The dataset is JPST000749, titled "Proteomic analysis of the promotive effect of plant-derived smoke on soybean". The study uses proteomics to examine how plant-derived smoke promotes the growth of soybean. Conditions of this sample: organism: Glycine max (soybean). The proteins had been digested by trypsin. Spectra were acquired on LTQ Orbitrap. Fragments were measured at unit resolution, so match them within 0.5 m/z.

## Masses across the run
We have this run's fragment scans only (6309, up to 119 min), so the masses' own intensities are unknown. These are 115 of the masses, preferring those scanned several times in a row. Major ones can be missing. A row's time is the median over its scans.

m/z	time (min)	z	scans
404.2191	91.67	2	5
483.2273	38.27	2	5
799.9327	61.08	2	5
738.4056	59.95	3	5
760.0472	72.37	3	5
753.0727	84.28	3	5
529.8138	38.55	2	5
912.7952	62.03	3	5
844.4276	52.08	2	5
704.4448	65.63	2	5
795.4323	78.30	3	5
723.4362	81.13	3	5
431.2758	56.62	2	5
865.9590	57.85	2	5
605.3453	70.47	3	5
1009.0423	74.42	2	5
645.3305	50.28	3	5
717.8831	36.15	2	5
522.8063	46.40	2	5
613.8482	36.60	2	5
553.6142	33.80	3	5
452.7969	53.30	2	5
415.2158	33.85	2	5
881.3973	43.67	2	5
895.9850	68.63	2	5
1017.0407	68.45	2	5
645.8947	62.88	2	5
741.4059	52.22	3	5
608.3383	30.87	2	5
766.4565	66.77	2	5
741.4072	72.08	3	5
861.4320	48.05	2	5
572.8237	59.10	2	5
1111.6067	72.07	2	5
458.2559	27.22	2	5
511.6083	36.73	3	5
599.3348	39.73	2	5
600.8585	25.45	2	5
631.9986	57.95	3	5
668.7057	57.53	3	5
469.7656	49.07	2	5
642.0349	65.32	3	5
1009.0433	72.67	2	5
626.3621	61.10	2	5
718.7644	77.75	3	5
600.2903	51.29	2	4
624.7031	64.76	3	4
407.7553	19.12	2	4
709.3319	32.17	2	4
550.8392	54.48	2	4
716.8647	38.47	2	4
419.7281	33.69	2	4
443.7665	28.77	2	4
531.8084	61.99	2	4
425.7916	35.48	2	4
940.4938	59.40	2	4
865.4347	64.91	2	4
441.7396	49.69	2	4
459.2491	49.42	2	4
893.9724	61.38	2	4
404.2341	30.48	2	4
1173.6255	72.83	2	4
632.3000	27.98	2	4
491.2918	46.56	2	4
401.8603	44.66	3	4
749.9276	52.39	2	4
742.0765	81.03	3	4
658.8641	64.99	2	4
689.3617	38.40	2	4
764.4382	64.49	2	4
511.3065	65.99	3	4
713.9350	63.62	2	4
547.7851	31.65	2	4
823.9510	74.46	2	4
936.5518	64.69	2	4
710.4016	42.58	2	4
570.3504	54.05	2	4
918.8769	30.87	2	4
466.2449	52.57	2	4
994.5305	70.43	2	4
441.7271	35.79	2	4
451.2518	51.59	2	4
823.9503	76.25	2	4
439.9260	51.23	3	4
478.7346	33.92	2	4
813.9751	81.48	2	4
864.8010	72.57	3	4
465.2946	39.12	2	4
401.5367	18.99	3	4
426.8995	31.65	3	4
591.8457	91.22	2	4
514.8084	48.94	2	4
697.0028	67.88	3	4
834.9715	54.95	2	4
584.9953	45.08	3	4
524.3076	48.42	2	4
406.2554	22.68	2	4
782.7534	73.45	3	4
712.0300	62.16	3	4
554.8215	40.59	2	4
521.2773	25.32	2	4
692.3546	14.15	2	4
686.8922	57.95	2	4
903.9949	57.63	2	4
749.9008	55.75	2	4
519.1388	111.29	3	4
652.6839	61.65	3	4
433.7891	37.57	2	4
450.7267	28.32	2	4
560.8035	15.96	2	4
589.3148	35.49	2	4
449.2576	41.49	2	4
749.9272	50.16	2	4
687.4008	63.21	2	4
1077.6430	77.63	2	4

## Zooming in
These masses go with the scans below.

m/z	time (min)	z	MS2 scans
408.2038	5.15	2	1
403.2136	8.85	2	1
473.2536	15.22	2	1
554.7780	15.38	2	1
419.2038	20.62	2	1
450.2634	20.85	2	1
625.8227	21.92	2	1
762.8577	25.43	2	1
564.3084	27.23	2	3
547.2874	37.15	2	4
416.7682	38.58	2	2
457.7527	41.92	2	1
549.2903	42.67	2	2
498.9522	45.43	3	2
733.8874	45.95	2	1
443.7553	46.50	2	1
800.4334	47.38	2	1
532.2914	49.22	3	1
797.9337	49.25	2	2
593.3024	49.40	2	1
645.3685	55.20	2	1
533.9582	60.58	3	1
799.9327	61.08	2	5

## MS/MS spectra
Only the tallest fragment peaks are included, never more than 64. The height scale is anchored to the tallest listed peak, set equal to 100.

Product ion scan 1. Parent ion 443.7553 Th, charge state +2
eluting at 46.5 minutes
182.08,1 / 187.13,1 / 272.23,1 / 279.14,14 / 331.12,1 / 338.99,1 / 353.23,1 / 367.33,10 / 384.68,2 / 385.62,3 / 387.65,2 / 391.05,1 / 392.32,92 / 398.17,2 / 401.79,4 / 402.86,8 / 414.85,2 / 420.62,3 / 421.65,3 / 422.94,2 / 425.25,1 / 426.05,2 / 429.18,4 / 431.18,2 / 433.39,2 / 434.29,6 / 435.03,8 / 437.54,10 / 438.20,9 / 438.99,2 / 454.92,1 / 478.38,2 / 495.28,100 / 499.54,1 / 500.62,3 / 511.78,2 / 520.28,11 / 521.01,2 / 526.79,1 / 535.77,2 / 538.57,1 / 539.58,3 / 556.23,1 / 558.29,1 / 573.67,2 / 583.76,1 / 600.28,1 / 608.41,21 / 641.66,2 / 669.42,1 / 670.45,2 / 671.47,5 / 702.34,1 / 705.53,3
Call: LGPVQLPY
Posterior probability: 0.95
Other contenders: none in contention
Ions assigned: {"279.14": "y2", "392.32": "y3", "520.28": "y4", "367.33": "b4", "495.28": "b5", "608.41": "b6", "705.53": "b7"}

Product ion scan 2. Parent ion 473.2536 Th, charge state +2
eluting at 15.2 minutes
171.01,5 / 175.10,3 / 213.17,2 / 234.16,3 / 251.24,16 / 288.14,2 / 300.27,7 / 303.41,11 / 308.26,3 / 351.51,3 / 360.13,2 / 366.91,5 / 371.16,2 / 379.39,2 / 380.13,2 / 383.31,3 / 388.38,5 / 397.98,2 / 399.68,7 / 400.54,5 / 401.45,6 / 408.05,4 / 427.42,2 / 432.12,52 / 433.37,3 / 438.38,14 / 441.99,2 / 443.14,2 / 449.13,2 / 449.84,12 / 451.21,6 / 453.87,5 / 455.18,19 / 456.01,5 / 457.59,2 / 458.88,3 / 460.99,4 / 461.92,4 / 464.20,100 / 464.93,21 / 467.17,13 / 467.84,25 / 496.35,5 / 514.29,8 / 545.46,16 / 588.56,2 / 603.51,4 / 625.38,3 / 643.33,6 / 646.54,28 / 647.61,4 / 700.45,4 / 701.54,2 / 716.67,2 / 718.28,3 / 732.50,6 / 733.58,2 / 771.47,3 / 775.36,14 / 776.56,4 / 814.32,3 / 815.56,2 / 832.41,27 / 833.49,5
Call: IGETLEQR
Posterior probability: 0.99
Other contenders: none in contention
Ions assigned: {"175.10": "y1", "303.41": "y2", "432.12": "y3", "545.46": "y4", "646.54": "y5", "775.36": "y6", "832.41": "y7", "300.27": "b3", "401.45": "b4", "514.29": "b5", "643.33": "b6", "771.47": "b7", "383.31": "b4-H2O", "496.35": "b5-H2O", "625.38": "b6-H2O", "464.20": "prec-H2O 2+", "647.61": "y5 13C", "776.56": "y6 13C", "833.49": "y7 13C"}

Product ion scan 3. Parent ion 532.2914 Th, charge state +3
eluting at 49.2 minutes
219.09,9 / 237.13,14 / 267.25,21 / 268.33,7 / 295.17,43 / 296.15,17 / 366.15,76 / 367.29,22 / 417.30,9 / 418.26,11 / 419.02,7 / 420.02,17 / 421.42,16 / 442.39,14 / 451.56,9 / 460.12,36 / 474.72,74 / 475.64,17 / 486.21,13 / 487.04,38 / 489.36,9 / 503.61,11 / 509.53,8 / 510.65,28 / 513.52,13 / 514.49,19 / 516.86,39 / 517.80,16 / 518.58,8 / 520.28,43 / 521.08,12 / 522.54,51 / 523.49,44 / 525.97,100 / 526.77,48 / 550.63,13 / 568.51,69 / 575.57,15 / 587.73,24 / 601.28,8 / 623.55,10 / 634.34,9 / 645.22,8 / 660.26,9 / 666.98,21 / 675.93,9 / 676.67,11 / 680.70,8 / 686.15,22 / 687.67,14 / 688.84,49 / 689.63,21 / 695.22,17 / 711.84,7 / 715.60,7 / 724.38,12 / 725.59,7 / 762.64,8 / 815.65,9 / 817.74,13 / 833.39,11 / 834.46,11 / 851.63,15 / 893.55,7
Call: ATSSIYPLQNVFVR
Posterior probability: 0.98
Other contenders: none in contention
Ions assigned: {"421.42": "y3", "520.28": "y4", "634.34": "y5", "487.04": "y8 2+", "568.51": "y9 2+", "711.84": "y12 2+", "460.12": "b5", "833.39": "b8", "417.30": "b8 2+", "587.73": "b11 2+"}

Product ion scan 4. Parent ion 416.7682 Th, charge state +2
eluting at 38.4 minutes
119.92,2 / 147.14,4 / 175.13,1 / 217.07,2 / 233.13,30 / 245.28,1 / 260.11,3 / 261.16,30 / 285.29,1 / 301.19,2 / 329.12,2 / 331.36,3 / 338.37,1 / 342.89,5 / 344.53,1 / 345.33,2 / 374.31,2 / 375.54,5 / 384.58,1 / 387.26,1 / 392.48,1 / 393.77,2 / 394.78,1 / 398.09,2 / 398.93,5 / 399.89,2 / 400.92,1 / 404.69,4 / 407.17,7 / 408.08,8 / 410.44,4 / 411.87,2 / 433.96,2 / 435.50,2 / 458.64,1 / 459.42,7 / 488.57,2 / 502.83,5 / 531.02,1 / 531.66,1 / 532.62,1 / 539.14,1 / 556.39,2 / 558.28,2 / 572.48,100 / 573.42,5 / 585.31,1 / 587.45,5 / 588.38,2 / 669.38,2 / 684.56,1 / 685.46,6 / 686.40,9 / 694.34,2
Call: FLLQAIK
Posterior probability: 0.99
Other contenders: none in contention
Ions assigned: {"147.14": "y1", "260.11": "y2", "331.36": "y3", "459.42": "y4", "572.48": "y5", "685.46": "y6", "261.16": "b2", "374.31": "b3", "686.40": "b6", "233.13": "a2"}

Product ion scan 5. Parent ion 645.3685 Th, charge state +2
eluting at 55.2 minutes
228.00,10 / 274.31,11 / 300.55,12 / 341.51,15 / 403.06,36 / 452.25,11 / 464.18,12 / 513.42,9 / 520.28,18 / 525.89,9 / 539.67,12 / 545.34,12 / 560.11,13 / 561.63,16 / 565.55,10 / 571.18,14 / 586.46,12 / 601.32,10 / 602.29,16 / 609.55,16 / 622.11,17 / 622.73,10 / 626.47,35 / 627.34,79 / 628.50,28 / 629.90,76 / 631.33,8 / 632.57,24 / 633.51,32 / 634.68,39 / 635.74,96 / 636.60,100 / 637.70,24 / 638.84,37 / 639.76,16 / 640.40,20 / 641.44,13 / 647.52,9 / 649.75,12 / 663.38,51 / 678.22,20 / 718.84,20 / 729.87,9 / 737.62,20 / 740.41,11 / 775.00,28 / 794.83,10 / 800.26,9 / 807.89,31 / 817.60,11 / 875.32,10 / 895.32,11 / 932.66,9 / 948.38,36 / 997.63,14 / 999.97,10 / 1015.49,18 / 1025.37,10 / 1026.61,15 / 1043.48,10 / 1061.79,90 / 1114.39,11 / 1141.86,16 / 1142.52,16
Call: VQIGDLFLEVR isolated at M+1
Posterior probability: 0.99
Other contenders: none in contention
Ions assigned: {"274.31": "y2", "403.06": "y3", "663.38": "y5", "948.38": "y8", "1061.79": "y9", "228.00": "b2", "513.42": "b5", "626.47": "b6", "1015.49": "b9", "1114.39": "b10", "997.63": "b9-H2O", "635.74": "prec-H2O 2+"}

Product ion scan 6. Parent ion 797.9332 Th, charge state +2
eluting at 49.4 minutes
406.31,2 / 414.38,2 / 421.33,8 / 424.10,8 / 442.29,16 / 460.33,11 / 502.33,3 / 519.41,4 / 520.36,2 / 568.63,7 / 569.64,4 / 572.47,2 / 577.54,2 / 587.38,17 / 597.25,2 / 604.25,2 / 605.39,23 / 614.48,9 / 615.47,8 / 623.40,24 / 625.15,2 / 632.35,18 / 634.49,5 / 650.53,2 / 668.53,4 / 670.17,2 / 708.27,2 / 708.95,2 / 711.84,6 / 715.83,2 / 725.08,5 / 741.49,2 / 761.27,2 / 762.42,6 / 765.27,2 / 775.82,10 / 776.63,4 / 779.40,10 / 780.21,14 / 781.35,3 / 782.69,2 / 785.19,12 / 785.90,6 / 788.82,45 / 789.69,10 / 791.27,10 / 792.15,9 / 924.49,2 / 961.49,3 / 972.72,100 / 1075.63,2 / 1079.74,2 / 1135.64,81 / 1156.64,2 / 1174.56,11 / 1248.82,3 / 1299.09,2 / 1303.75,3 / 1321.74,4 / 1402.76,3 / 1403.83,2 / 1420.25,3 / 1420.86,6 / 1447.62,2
The same neutral mass as scan 3, at another charge and at about the same time. Recurring here: that scan's b5, y3, y5 and y9 2+.
Call: ATSSIYPLQNVFVR
Posterior probability: 0.99
Other contenders: none in contention
Ions assigned: {"421.33": "y3", "634.49": "y5", "762.42": "y6", "972.72": "y8", "1135.64": "y9", "568.63": "y9 2+", "1248.82": "y10", "625.15": "y10 2+", "668.53": "y11 2+", "460.33": "b5", "623.40": "b6", "961.49": "b9", "1075.63": "b10", "1174.56": "b11", "1321.74": "b12", "1420.86": "b13", "502.33": "y4-H2O", "442.29": "b5-H2O", "605.39": "b6-H2O", "1156.64": "b11-H2O", "1303.75": "b12-H2O", "1402.76": "b13-H2O", "788.82": "prec-H2O 2+"}

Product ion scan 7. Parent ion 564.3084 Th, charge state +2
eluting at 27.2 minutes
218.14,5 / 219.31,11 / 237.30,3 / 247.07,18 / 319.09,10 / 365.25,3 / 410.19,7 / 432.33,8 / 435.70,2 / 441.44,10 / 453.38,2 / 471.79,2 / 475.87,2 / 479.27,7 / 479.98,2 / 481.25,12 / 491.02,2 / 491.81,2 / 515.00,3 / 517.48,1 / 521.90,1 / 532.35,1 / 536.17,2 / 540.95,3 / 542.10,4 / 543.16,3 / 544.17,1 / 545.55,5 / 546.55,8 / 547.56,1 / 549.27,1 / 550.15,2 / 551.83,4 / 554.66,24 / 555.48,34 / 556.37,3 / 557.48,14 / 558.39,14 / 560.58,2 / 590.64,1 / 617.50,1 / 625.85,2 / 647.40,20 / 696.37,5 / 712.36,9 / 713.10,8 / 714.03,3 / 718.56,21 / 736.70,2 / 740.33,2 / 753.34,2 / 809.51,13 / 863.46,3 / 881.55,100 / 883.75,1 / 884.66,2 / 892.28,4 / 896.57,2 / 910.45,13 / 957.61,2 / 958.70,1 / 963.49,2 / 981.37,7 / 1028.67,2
Call: VFYASQITAK
Posterior probability: 0.50
Other contenders: VFYASQLTAK (confidence 0.50)
These differ only by I and L, which have the same mass.
Ions assigned, assuming the first: {"218.14": "y2", "319.09": "y3", "432.33": "y4", "647.40": "y6", "718.56": "y7", "881.55": "y8", "441.44": "y8 2+", "1028.67": "y9", "515.00": "y9 2+", "247.07": "b2", "410.19": "b3", "481.25": "b4", "696.37": "b6", "809.51": "b7", "910.45": "b8", "981.37": "b9", "863.46": "y8-H2O", "219.31": "a2", "453.38": "a4", "555.48": "prec-H2O 2+"}

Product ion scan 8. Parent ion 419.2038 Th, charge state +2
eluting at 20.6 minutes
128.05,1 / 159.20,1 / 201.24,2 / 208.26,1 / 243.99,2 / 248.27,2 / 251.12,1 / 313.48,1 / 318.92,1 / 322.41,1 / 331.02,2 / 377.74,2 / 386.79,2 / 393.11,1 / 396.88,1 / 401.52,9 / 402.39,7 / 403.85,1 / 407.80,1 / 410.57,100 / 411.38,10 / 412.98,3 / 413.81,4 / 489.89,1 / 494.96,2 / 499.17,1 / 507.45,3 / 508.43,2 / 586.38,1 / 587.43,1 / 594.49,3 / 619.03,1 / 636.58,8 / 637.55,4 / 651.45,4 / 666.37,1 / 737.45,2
Call: WGSNAFR
Posterior probability: 0.70
Other contenders: none in contention
Ions assigned: {"507.45": "y4", "594.49": "y5", "651.45": "y6", "410.57": "prec-H2O 2+"}

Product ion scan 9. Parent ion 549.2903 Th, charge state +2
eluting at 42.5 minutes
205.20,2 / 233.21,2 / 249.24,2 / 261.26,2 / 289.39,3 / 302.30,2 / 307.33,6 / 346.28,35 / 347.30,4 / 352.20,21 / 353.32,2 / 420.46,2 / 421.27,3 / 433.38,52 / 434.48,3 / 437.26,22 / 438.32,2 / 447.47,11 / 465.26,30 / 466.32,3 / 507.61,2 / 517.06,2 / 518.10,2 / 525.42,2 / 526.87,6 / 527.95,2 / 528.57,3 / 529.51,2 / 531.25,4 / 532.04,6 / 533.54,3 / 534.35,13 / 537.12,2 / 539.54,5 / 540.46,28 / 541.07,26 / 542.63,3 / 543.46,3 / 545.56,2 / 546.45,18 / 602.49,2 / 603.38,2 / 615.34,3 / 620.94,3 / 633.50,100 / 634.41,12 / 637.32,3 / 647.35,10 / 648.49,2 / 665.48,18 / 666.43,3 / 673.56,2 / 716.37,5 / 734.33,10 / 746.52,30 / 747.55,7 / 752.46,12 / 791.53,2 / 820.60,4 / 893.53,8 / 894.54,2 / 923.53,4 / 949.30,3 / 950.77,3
Call: FGFISLSGNR
Posterior probability: 0.99
Other contenders: none in contention
Ions assigned: {"289.39": "y2", "346.28": "y3", "433.38": "y4", "546.45": "y5", "633.50": "y6", "746.52": "y7", "893.53": "y8", "950.77": "y9", "205.20": "b2", "352.20": "b3", "465.26": "b4", "665.48": "b6", "752.46": "b7", "923.53": "b9", "615.34": "y6-H2O", "534.35": "b5-H2O", "647.35": "b6-H2O", "734.33": "b7-H2O", "437.26": "a4", "447.47": "b4-H2O or y8 2+", "540.46": "prec-H2O 2+", "353.32": "b3 13C", "434.48": "y4 13C", "466.32": "b4 13C", "634.41": "y6 13C", "648.49": "b6-H2O 13C", "666.43": "b6 13C", "747.55": "y7 13C", "894.54": "y8 13C"}

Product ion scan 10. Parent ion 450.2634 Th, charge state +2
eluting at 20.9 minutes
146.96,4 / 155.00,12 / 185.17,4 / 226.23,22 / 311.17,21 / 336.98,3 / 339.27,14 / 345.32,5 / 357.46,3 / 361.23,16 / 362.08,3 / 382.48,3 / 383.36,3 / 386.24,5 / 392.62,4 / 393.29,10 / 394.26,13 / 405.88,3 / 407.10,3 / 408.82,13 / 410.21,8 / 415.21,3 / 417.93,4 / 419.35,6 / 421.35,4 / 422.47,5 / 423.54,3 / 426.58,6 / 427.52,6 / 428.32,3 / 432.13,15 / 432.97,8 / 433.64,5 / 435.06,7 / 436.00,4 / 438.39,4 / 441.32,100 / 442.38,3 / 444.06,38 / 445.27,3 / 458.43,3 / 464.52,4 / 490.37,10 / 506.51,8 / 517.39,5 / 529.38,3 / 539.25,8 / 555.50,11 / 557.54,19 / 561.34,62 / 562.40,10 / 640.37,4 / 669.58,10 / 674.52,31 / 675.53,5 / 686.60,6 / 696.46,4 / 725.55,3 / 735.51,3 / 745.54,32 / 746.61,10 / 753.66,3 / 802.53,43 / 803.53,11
Call: PGAIAETLK
Posterior probability: 0.99
Other contenders: none in contention
Ions assigned: {"361.23": "y3", "490.37": "y4", "561.34": "y5", "674.52": "y6", "745.54": "y7", "802.53": "y8", "155.00": "b2", "226.23": "b3", "339.27": "b4", "410.21": "b5", "539.25": "b6", "640.37": "b7", "753.66": "b8", "735.51": "b8-H2O", "311.17": "a4", "441.32": "prec-H2O 2+", "362.08": "y3 13C", "562.40": "y5 13C", "675.53": "y6 13C", "746.61": "y7 13C", "803.53": "y8 13C"}

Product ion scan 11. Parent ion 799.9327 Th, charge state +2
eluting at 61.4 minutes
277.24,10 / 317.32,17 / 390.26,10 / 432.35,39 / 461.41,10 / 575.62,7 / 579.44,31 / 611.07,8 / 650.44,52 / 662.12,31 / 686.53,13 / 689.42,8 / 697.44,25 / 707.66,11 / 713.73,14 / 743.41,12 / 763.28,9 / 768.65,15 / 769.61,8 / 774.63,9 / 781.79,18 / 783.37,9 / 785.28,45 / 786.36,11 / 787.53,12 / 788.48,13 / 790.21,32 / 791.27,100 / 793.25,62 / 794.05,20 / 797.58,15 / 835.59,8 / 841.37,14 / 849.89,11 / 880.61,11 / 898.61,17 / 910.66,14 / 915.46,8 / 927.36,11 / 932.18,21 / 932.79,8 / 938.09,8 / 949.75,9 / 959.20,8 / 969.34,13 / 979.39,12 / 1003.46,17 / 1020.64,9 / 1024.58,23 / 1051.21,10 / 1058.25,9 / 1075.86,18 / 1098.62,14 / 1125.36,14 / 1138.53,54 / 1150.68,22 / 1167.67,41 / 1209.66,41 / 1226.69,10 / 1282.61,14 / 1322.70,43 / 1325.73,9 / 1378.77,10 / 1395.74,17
Call: IYLANNLFAFDLGK
Posterior probability: 0.99
Other contenders: none in contention
Ions assigned: {"317.32": "y3", "432.35": "y4", "579.44": "y5", "650.44": "y6", "797.58": "y7", "910.66": "y8", "1024.58": "y9", "1138.53": "y10", "1209.66": "y11", "1322.70": "y12", "662.12": "y12 2+", "743.41": "y13 2+", "277.24": "b2", "390.26": "b3", "461.41": "b4", "689.42": "b6", "1020.64": "b9", "1167.67": "b10", "1282.61": "b11", "1395.74": "b12", "1150.68": "b10-NH3", "1378.77": "b12-NH3", "791.27": "prec-H2O 2+"}

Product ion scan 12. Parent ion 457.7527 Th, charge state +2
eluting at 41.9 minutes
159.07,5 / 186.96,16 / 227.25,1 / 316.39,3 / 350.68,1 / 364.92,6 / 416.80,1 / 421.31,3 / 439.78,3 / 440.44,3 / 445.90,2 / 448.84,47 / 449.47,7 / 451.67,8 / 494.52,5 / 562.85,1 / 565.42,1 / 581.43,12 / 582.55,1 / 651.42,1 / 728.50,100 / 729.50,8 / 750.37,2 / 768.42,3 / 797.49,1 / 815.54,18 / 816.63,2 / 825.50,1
Call: VSFSSFLK
Posterior probability: 0.99
Other contenders: none in contention
Ions assigned: {"494.52": "y4", "581.43": "y5", "728.50": "y6", "364.92": "y6 2+", "815.54": "y7", "421.31": "b4", "768.42": "b7", "797.49": "y7-H2O", "316.39": "b3-H2O", "750.37": "b7-H2O", "159.07": "a2", "448.84": "prec-H2O 2+", "582.55": "y5 13C", "729.50": "y6 13C", "816.63": "y7 13C"}

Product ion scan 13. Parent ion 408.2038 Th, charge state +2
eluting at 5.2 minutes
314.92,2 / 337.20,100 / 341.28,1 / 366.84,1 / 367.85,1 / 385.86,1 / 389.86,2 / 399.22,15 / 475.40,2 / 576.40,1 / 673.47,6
Call: AAPTGNER
Posterior probability: 0.90
Other contenders: none in contention
Ions assigned: {"475.40": "y4", "673.47": "y6", "337.20": "y6 2+", "341.28": "b4", "399.22": "prec-H2O 2+"}

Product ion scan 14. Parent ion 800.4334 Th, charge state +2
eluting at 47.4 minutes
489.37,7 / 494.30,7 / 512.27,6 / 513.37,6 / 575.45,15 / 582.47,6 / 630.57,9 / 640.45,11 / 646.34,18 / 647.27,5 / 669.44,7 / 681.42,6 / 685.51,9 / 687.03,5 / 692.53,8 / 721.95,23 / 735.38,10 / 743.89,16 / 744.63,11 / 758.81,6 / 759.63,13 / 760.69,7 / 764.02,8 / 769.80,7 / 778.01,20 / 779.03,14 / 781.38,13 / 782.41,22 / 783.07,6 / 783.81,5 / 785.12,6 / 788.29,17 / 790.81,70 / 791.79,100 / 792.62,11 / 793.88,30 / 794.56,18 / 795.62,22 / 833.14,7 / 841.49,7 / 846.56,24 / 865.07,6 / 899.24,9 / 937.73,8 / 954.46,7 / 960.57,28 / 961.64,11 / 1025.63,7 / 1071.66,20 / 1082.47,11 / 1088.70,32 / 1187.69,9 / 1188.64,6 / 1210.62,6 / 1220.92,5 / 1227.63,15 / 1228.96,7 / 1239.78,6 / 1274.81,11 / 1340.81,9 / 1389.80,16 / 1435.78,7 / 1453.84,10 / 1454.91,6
Call: LPDSVQNSLASDLLK
Posterior probability: 0.99
Other contenders: none in contention
Ions assigned: {"575.45": "y5", "646.34": "y6", "759.63": "y7", "846.56": "y8", "960.57": "y9", "1088.70": "y10", "1187.69": "y11", "1274.81": "y12", "1389.80": "y13", "743.89": "y14 2+", "512.27": "b5", "640.45": "b6", "841.49": "b8", "954.46": "b9", "1025.63": "b10", "1227.63": "b12", "1340.81": "b13", "1453.84": "b14", "1071.66": "y10-NH3", "494.30": "b5-H2O", "1210.62": "b12-NH3", "1435.78": "b14-H2O", "791.79": "prec-H2O 2+", "647.27": "y6 13C", "760.69": "y7 13C", "961.64": "y9 13C", "1188.64": "y11 13C", "1454.91": "b14 13C"}

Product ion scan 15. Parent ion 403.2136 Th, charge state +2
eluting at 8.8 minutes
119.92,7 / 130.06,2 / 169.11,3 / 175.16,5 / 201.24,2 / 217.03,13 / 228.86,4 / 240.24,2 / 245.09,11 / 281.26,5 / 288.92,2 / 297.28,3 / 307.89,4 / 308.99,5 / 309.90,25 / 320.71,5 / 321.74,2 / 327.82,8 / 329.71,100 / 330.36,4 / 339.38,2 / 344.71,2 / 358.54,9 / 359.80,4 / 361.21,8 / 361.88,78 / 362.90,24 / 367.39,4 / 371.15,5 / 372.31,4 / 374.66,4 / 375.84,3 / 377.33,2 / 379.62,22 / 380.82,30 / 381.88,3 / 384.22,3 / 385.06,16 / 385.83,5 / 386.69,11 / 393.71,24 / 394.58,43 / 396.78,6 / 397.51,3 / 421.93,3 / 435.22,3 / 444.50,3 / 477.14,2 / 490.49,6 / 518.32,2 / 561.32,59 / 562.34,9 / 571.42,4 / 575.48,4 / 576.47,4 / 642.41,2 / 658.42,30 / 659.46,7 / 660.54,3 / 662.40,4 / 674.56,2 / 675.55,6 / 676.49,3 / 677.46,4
Call: FPAQSQK
Posterior probability: 0.95
Other contenders: none in contention
Ions assigned: {"561.32": "y5", "658.42": "y6", "329.71": "y6 2+", "245.09": "b2", "130.06": "y1-NH3", "642.41": "b6-NH3", "217.03": "a2", "394.58": "prec-H2O 2+", "562.34": "y5 13C"}

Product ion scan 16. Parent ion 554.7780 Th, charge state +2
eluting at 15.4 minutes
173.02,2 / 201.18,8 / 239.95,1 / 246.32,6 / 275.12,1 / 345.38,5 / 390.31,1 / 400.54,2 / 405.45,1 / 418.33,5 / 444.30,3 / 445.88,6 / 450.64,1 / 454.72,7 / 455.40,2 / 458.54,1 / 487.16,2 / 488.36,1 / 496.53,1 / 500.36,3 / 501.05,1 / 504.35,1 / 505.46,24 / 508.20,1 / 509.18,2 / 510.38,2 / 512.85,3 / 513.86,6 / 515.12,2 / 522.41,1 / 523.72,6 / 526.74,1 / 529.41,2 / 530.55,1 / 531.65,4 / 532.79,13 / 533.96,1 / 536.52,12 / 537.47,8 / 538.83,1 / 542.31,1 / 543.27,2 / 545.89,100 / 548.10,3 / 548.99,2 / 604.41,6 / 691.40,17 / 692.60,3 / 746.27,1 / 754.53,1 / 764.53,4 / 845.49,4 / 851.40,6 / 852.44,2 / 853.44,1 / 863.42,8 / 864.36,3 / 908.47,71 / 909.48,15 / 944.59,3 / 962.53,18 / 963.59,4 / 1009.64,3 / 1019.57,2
Call: VTGC[+57.0215]SC[+57.0215]VVVK
Posterior probability: 0.99
Other contenders: none in contention
Ions assigned: {"246.32": "y2", "345.38": "y3", "444.30": "y4", "604.41": "y5", "691.40": "y6", "851.40": "y7", "908.47": "y8", "454.72": "y8 2+", "1009.64": "y9", "201.18": "b2", "418.33": "b4", "764.53": "b7", "863.42": "b8", "962.53": "b9", "845.49": "b8-H2O", "944.59": "b9-H2O", "505.46": "y9 2+ or b5", "545.89": "prec-H2O 2+", "692.60": "y6 13C", "852.44": "y7 13C", "864.36": "b8 13C", "909.48": "y8 13C", "963.59": "b9 13C"}

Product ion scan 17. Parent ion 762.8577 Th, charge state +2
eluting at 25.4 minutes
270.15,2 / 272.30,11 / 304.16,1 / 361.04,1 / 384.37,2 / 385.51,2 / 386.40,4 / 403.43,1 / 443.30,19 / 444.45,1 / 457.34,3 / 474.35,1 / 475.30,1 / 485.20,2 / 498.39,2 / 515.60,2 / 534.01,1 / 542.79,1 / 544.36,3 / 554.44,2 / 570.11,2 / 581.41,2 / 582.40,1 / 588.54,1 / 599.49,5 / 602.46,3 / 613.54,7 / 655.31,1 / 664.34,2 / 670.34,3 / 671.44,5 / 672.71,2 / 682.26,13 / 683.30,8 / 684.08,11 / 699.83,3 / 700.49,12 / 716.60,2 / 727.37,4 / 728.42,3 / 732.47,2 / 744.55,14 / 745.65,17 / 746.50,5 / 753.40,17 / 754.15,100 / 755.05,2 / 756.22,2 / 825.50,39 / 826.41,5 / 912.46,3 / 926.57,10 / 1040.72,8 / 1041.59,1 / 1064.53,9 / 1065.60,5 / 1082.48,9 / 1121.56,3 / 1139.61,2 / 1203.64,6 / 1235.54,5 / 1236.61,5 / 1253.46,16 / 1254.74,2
Call: ASYYNTPDGLGNPR
Posterior probability: 0.99
Other contenders: none in contention
Ions assigned: {"272.30": "y2", "386.40": "y3", "443.30": "y4", "613.54": "y6", "825.50": "y8", "926.57": "y9", "1040.72": "y10", "1203.64": "y11", "602.46": "y11 2+", "684.08": "y12 2+", "727.37": "y13 2+", "485.20": "b4", "599.49": "b5", "700.49": "b6", "912.46": "b8", "1082.48": "b10", "1253.46": "b12", "682.26": "b6-H2O", "1064.53": "b10-H2O", "1121.56": "b11-H2O", "1235.54": "b12-H2O", "1236.61": "b12-NH3", "457.34": "a4", "754.15": "prec-H2O 2+", "444.45": "y4 13C", "826.41": "y8 13C", "1041.59": "y10 13C"}

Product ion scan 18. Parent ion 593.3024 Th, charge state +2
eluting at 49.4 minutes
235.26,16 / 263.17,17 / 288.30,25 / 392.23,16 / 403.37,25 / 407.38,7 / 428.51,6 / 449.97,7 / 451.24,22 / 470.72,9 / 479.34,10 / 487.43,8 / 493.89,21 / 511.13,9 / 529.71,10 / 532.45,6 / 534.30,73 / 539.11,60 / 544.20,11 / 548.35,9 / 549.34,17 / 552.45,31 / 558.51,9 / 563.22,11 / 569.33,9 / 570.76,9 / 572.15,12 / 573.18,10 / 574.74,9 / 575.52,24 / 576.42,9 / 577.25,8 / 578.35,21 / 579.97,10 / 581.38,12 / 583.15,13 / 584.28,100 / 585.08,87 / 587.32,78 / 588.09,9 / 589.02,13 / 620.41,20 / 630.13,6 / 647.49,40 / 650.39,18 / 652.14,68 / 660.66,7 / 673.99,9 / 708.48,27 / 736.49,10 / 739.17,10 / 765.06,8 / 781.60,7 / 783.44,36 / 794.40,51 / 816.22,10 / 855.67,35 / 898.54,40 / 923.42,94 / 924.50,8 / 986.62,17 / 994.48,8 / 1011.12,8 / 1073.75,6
Call: VYEFIMDLR
Posterior probability: 0.65
Other contenders: VYEFIMDIR (confidence 0.30)
These differ only by I and L, which have the same mass.
Ions assigned, assuming the first: {"288.30": "y2", "403.37": "y3", "534.30": "y4", "647.49": "y5", "794.40": "y6", "923.42": "y7", "263.17": "b2", "392.23": "b3", "539.11": "b4", "652.14": "b5", "783.44": "b6", "898.54": "b7", "235.26": "a2", "584.28": "prec-H2O 2+", "924.50": "y7 13C"}

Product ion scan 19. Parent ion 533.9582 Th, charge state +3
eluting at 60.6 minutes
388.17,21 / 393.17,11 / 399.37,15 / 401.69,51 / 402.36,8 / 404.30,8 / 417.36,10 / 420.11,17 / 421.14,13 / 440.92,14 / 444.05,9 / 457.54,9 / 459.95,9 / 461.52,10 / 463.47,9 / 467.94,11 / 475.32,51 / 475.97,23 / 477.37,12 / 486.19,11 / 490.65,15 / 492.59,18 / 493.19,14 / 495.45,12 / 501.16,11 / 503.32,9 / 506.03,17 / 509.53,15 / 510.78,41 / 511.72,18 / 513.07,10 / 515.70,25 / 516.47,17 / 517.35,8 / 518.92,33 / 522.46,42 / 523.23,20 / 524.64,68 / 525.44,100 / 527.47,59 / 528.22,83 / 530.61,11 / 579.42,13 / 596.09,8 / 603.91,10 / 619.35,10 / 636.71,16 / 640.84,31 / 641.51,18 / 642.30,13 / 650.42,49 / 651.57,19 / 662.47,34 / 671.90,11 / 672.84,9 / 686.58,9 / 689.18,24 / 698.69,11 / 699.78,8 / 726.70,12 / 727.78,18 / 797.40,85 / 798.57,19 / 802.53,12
Call: IYLANNLFAFDLGK isolated at M+1
Posterior probability: 0.85
Other contenders: none in contention
Ions assigned: {"579.42": "y5", "650.42": "y6", "797.40": "y7", "399.37": "y7 2+", "513.07": "y9 2+", "802.53": "b7", "401.69": "b7 2+", "475.32": "b8 2+", "510.78": "b9 2+", "651.57": "y6 13C", "798.57": "y7 13C"}

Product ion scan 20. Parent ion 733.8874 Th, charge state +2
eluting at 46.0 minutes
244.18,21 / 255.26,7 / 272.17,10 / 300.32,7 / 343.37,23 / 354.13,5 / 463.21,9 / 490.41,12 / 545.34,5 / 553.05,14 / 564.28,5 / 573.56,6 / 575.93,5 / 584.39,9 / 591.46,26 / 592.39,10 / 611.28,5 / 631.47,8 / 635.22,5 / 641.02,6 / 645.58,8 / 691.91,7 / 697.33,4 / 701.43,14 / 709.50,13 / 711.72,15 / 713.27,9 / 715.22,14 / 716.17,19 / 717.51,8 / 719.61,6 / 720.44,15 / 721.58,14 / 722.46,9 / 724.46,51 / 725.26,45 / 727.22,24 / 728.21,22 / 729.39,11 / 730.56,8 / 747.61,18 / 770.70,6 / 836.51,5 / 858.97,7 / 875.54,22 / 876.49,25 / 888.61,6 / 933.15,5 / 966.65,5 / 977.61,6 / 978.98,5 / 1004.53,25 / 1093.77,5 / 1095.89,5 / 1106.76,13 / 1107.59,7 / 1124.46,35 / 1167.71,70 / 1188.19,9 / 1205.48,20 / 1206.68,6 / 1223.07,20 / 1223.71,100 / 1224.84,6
Call: WLYEQGVTFVPK
Posterior probability: 0.99
Other contenders: none in contention
Ions assigned: {"244.18": "y2", "343.37": "y3", "490.41": "y4", "591.46": "y5", "747.61": "y7", "875.54": "y8", "1004.53": "y9", "1167.71": "y10", "584.39": "y10 2+", "641.02": "y11 2+", "300.32": "b2", "463.21": "b3", "592.39": "b4", "720.44": "b5", "876.49": "b7", "977.61": "b8", "1124.46": "b9", "1223.71": "b10", "573.56": "y5-H2O", "272.17": "a2", "564.28": "a4", "724.46": "prec-H2O 2+", "1224.84": "b10 13C"}

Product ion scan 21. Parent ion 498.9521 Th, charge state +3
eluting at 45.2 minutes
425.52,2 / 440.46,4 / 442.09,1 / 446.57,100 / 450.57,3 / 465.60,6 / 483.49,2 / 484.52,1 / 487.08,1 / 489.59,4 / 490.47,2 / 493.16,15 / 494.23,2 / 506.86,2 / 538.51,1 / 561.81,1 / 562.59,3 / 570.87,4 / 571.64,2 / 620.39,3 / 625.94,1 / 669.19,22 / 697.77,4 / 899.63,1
Call: TGPVQLPYTLLHR
Posterior probability: 0.99
Other contenders: none in contention
Ions assigned: {"425.52": "y3", "899.63": "y7", "450.57": "y7 2+", "570.87": "y9 2+", "620.39": "y10 2+", "669.19": "y11 2+", "446.57": "y11 3+", "697.77": "y12 2+", "483.49": "b5", "493.16": "prec-H2O 3+"}

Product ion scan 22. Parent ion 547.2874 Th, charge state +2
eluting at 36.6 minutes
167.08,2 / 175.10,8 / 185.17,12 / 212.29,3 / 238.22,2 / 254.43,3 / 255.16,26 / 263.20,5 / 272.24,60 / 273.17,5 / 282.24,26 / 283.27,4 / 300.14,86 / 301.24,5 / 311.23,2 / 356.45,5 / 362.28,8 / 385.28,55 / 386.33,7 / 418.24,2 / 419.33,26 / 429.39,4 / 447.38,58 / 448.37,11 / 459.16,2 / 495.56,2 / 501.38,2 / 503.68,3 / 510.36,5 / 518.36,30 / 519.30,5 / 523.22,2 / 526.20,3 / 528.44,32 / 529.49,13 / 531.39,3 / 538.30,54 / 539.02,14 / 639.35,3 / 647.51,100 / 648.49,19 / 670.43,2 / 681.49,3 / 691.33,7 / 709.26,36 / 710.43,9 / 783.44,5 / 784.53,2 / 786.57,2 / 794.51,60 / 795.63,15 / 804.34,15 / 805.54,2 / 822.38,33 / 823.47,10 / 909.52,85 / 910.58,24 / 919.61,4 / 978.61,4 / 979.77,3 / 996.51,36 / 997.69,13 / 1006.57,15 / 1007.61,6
Call: PSDFVYLPR
Posterior probability: 0.99
Other contenders: none in contention
Ions assigned: {"175.10": "y1", "272.24": "y2", "385.28": "y3", "647.51": "y5", "794.51": "y6", "909.52": "y7", "996.51": "y8", "185.17": "b2", "300.14": "b3", "709.26": "b6", "822.38": "b7", "919.61": "b8", "255.16": "y2-NH3", "531.39": "y4-NH3", "978.61": "y8-H2O", "167.08": "b2-H2O", "282.24": "b3-H2O", "691.33": "b6-H2O", "804.34": "b7-H2O", "538.30": "prec-H2O 2+", "386.33": "y3 13C", "648.49": "y5 13C", "710.43": "b6 13C", "795.63": "y6 13C", "823.47": "b7 13C", "910.58": "y7 13C", "979.77": "y8-H2O 13C", "997.69": "y8 13C"}

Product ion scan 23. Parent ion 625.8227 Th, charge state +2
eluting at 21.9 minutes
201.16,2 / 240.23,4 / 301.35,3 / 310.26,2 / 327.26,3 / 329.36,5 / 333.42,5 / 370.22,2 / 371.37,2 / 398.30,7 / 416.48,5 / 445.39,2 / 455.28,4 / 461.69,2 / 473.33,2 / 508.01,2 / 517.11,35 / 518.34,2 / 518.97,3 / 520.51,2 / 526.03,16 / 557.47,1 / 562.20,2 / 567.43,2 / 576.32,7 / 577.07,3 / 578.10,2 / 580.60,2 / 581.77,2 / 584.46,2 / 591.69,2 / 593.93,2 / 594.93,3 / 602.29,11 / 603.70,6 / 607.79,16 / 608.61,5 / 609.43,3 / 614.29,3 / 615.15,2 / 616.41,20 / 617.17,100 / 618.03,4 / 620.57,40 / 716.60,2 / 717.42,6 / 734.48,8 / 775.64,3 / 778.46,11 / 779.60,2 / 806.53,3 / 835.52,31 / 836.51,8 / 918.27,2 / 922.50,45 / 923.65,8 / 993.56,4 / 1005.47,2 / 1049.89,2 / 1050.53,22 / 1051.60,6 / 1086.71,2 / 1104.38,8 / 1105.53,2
Call: VTGASGFNPSSVK
Posterior probability: 0.99
Other contenders: none in contention
Ions assigned: {"333.42": "y3", "778.46": "y7", "835.52": "y8", "922.50": "y9", "993.56": "y10", "1050.53": "y11", "526.03": "y11 2+", "329.36": "b4", "416.48": "b5", "473.33": "b6", "620.57": "b7", "734.48": "b8", "240.23": "b3-H2O", "398.30": "b5-H2O", "455.28": "b6-H2O", "602.29": "b7-H2O", "717.42": "b8-NH3", "1086.71": "b12-H2O", "301.35": "a4", "517.11": "y5 or y11-H2O 2+", "617.17": "prec-H2O 2+", "779.60": "y7 13C", "836.51": "y8 13C", "923.65": "y9 13C", "1051.60": "y11 13C"}

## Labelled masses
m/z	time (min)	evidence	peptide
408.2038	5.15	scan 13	AAPTGNER
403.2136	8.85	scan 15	FPAQSQK
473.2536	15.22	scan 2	IGETLEQR
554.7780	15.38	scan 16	VTGC[+57.0215]SC[+57.0215]VVVK
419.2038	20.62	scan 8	WGSNAFR (uncertain)
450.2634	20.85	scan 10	PGAIAETLK
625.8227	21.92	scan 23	VTGASGFNPSSVK
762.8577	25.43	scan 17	ASYYNTPDGLGNPR
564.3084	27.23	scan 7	VFYASQITAK (I or L uncertain)
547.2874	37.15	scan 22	PSDFVYLPR
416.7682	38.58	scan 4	FLLQAIK
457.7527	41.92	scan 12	VSFSSFLK
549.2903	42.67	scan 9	FGFISLSGNR
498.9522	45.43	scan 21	TGPVQLPYTLLHR
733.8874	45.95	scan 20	WLYEQGVTFVPK
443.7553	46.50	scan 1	LGPVQLPY
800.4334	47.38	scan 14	LPDSVQNSLASDLLK
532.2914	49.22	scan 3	ATSSIYPLQNVFVR
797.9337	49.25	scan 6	ATSSIYPLQNVFVR
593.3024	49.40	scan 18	VYEFIMDLR (I or L uncertain)
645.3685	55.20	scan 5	VQIGDLFLEVR isolated at M+1
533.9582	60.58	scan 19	IYLANNLFAFDLGK isolated at M+1
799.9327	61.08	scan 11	IYLANNLFAFDLGK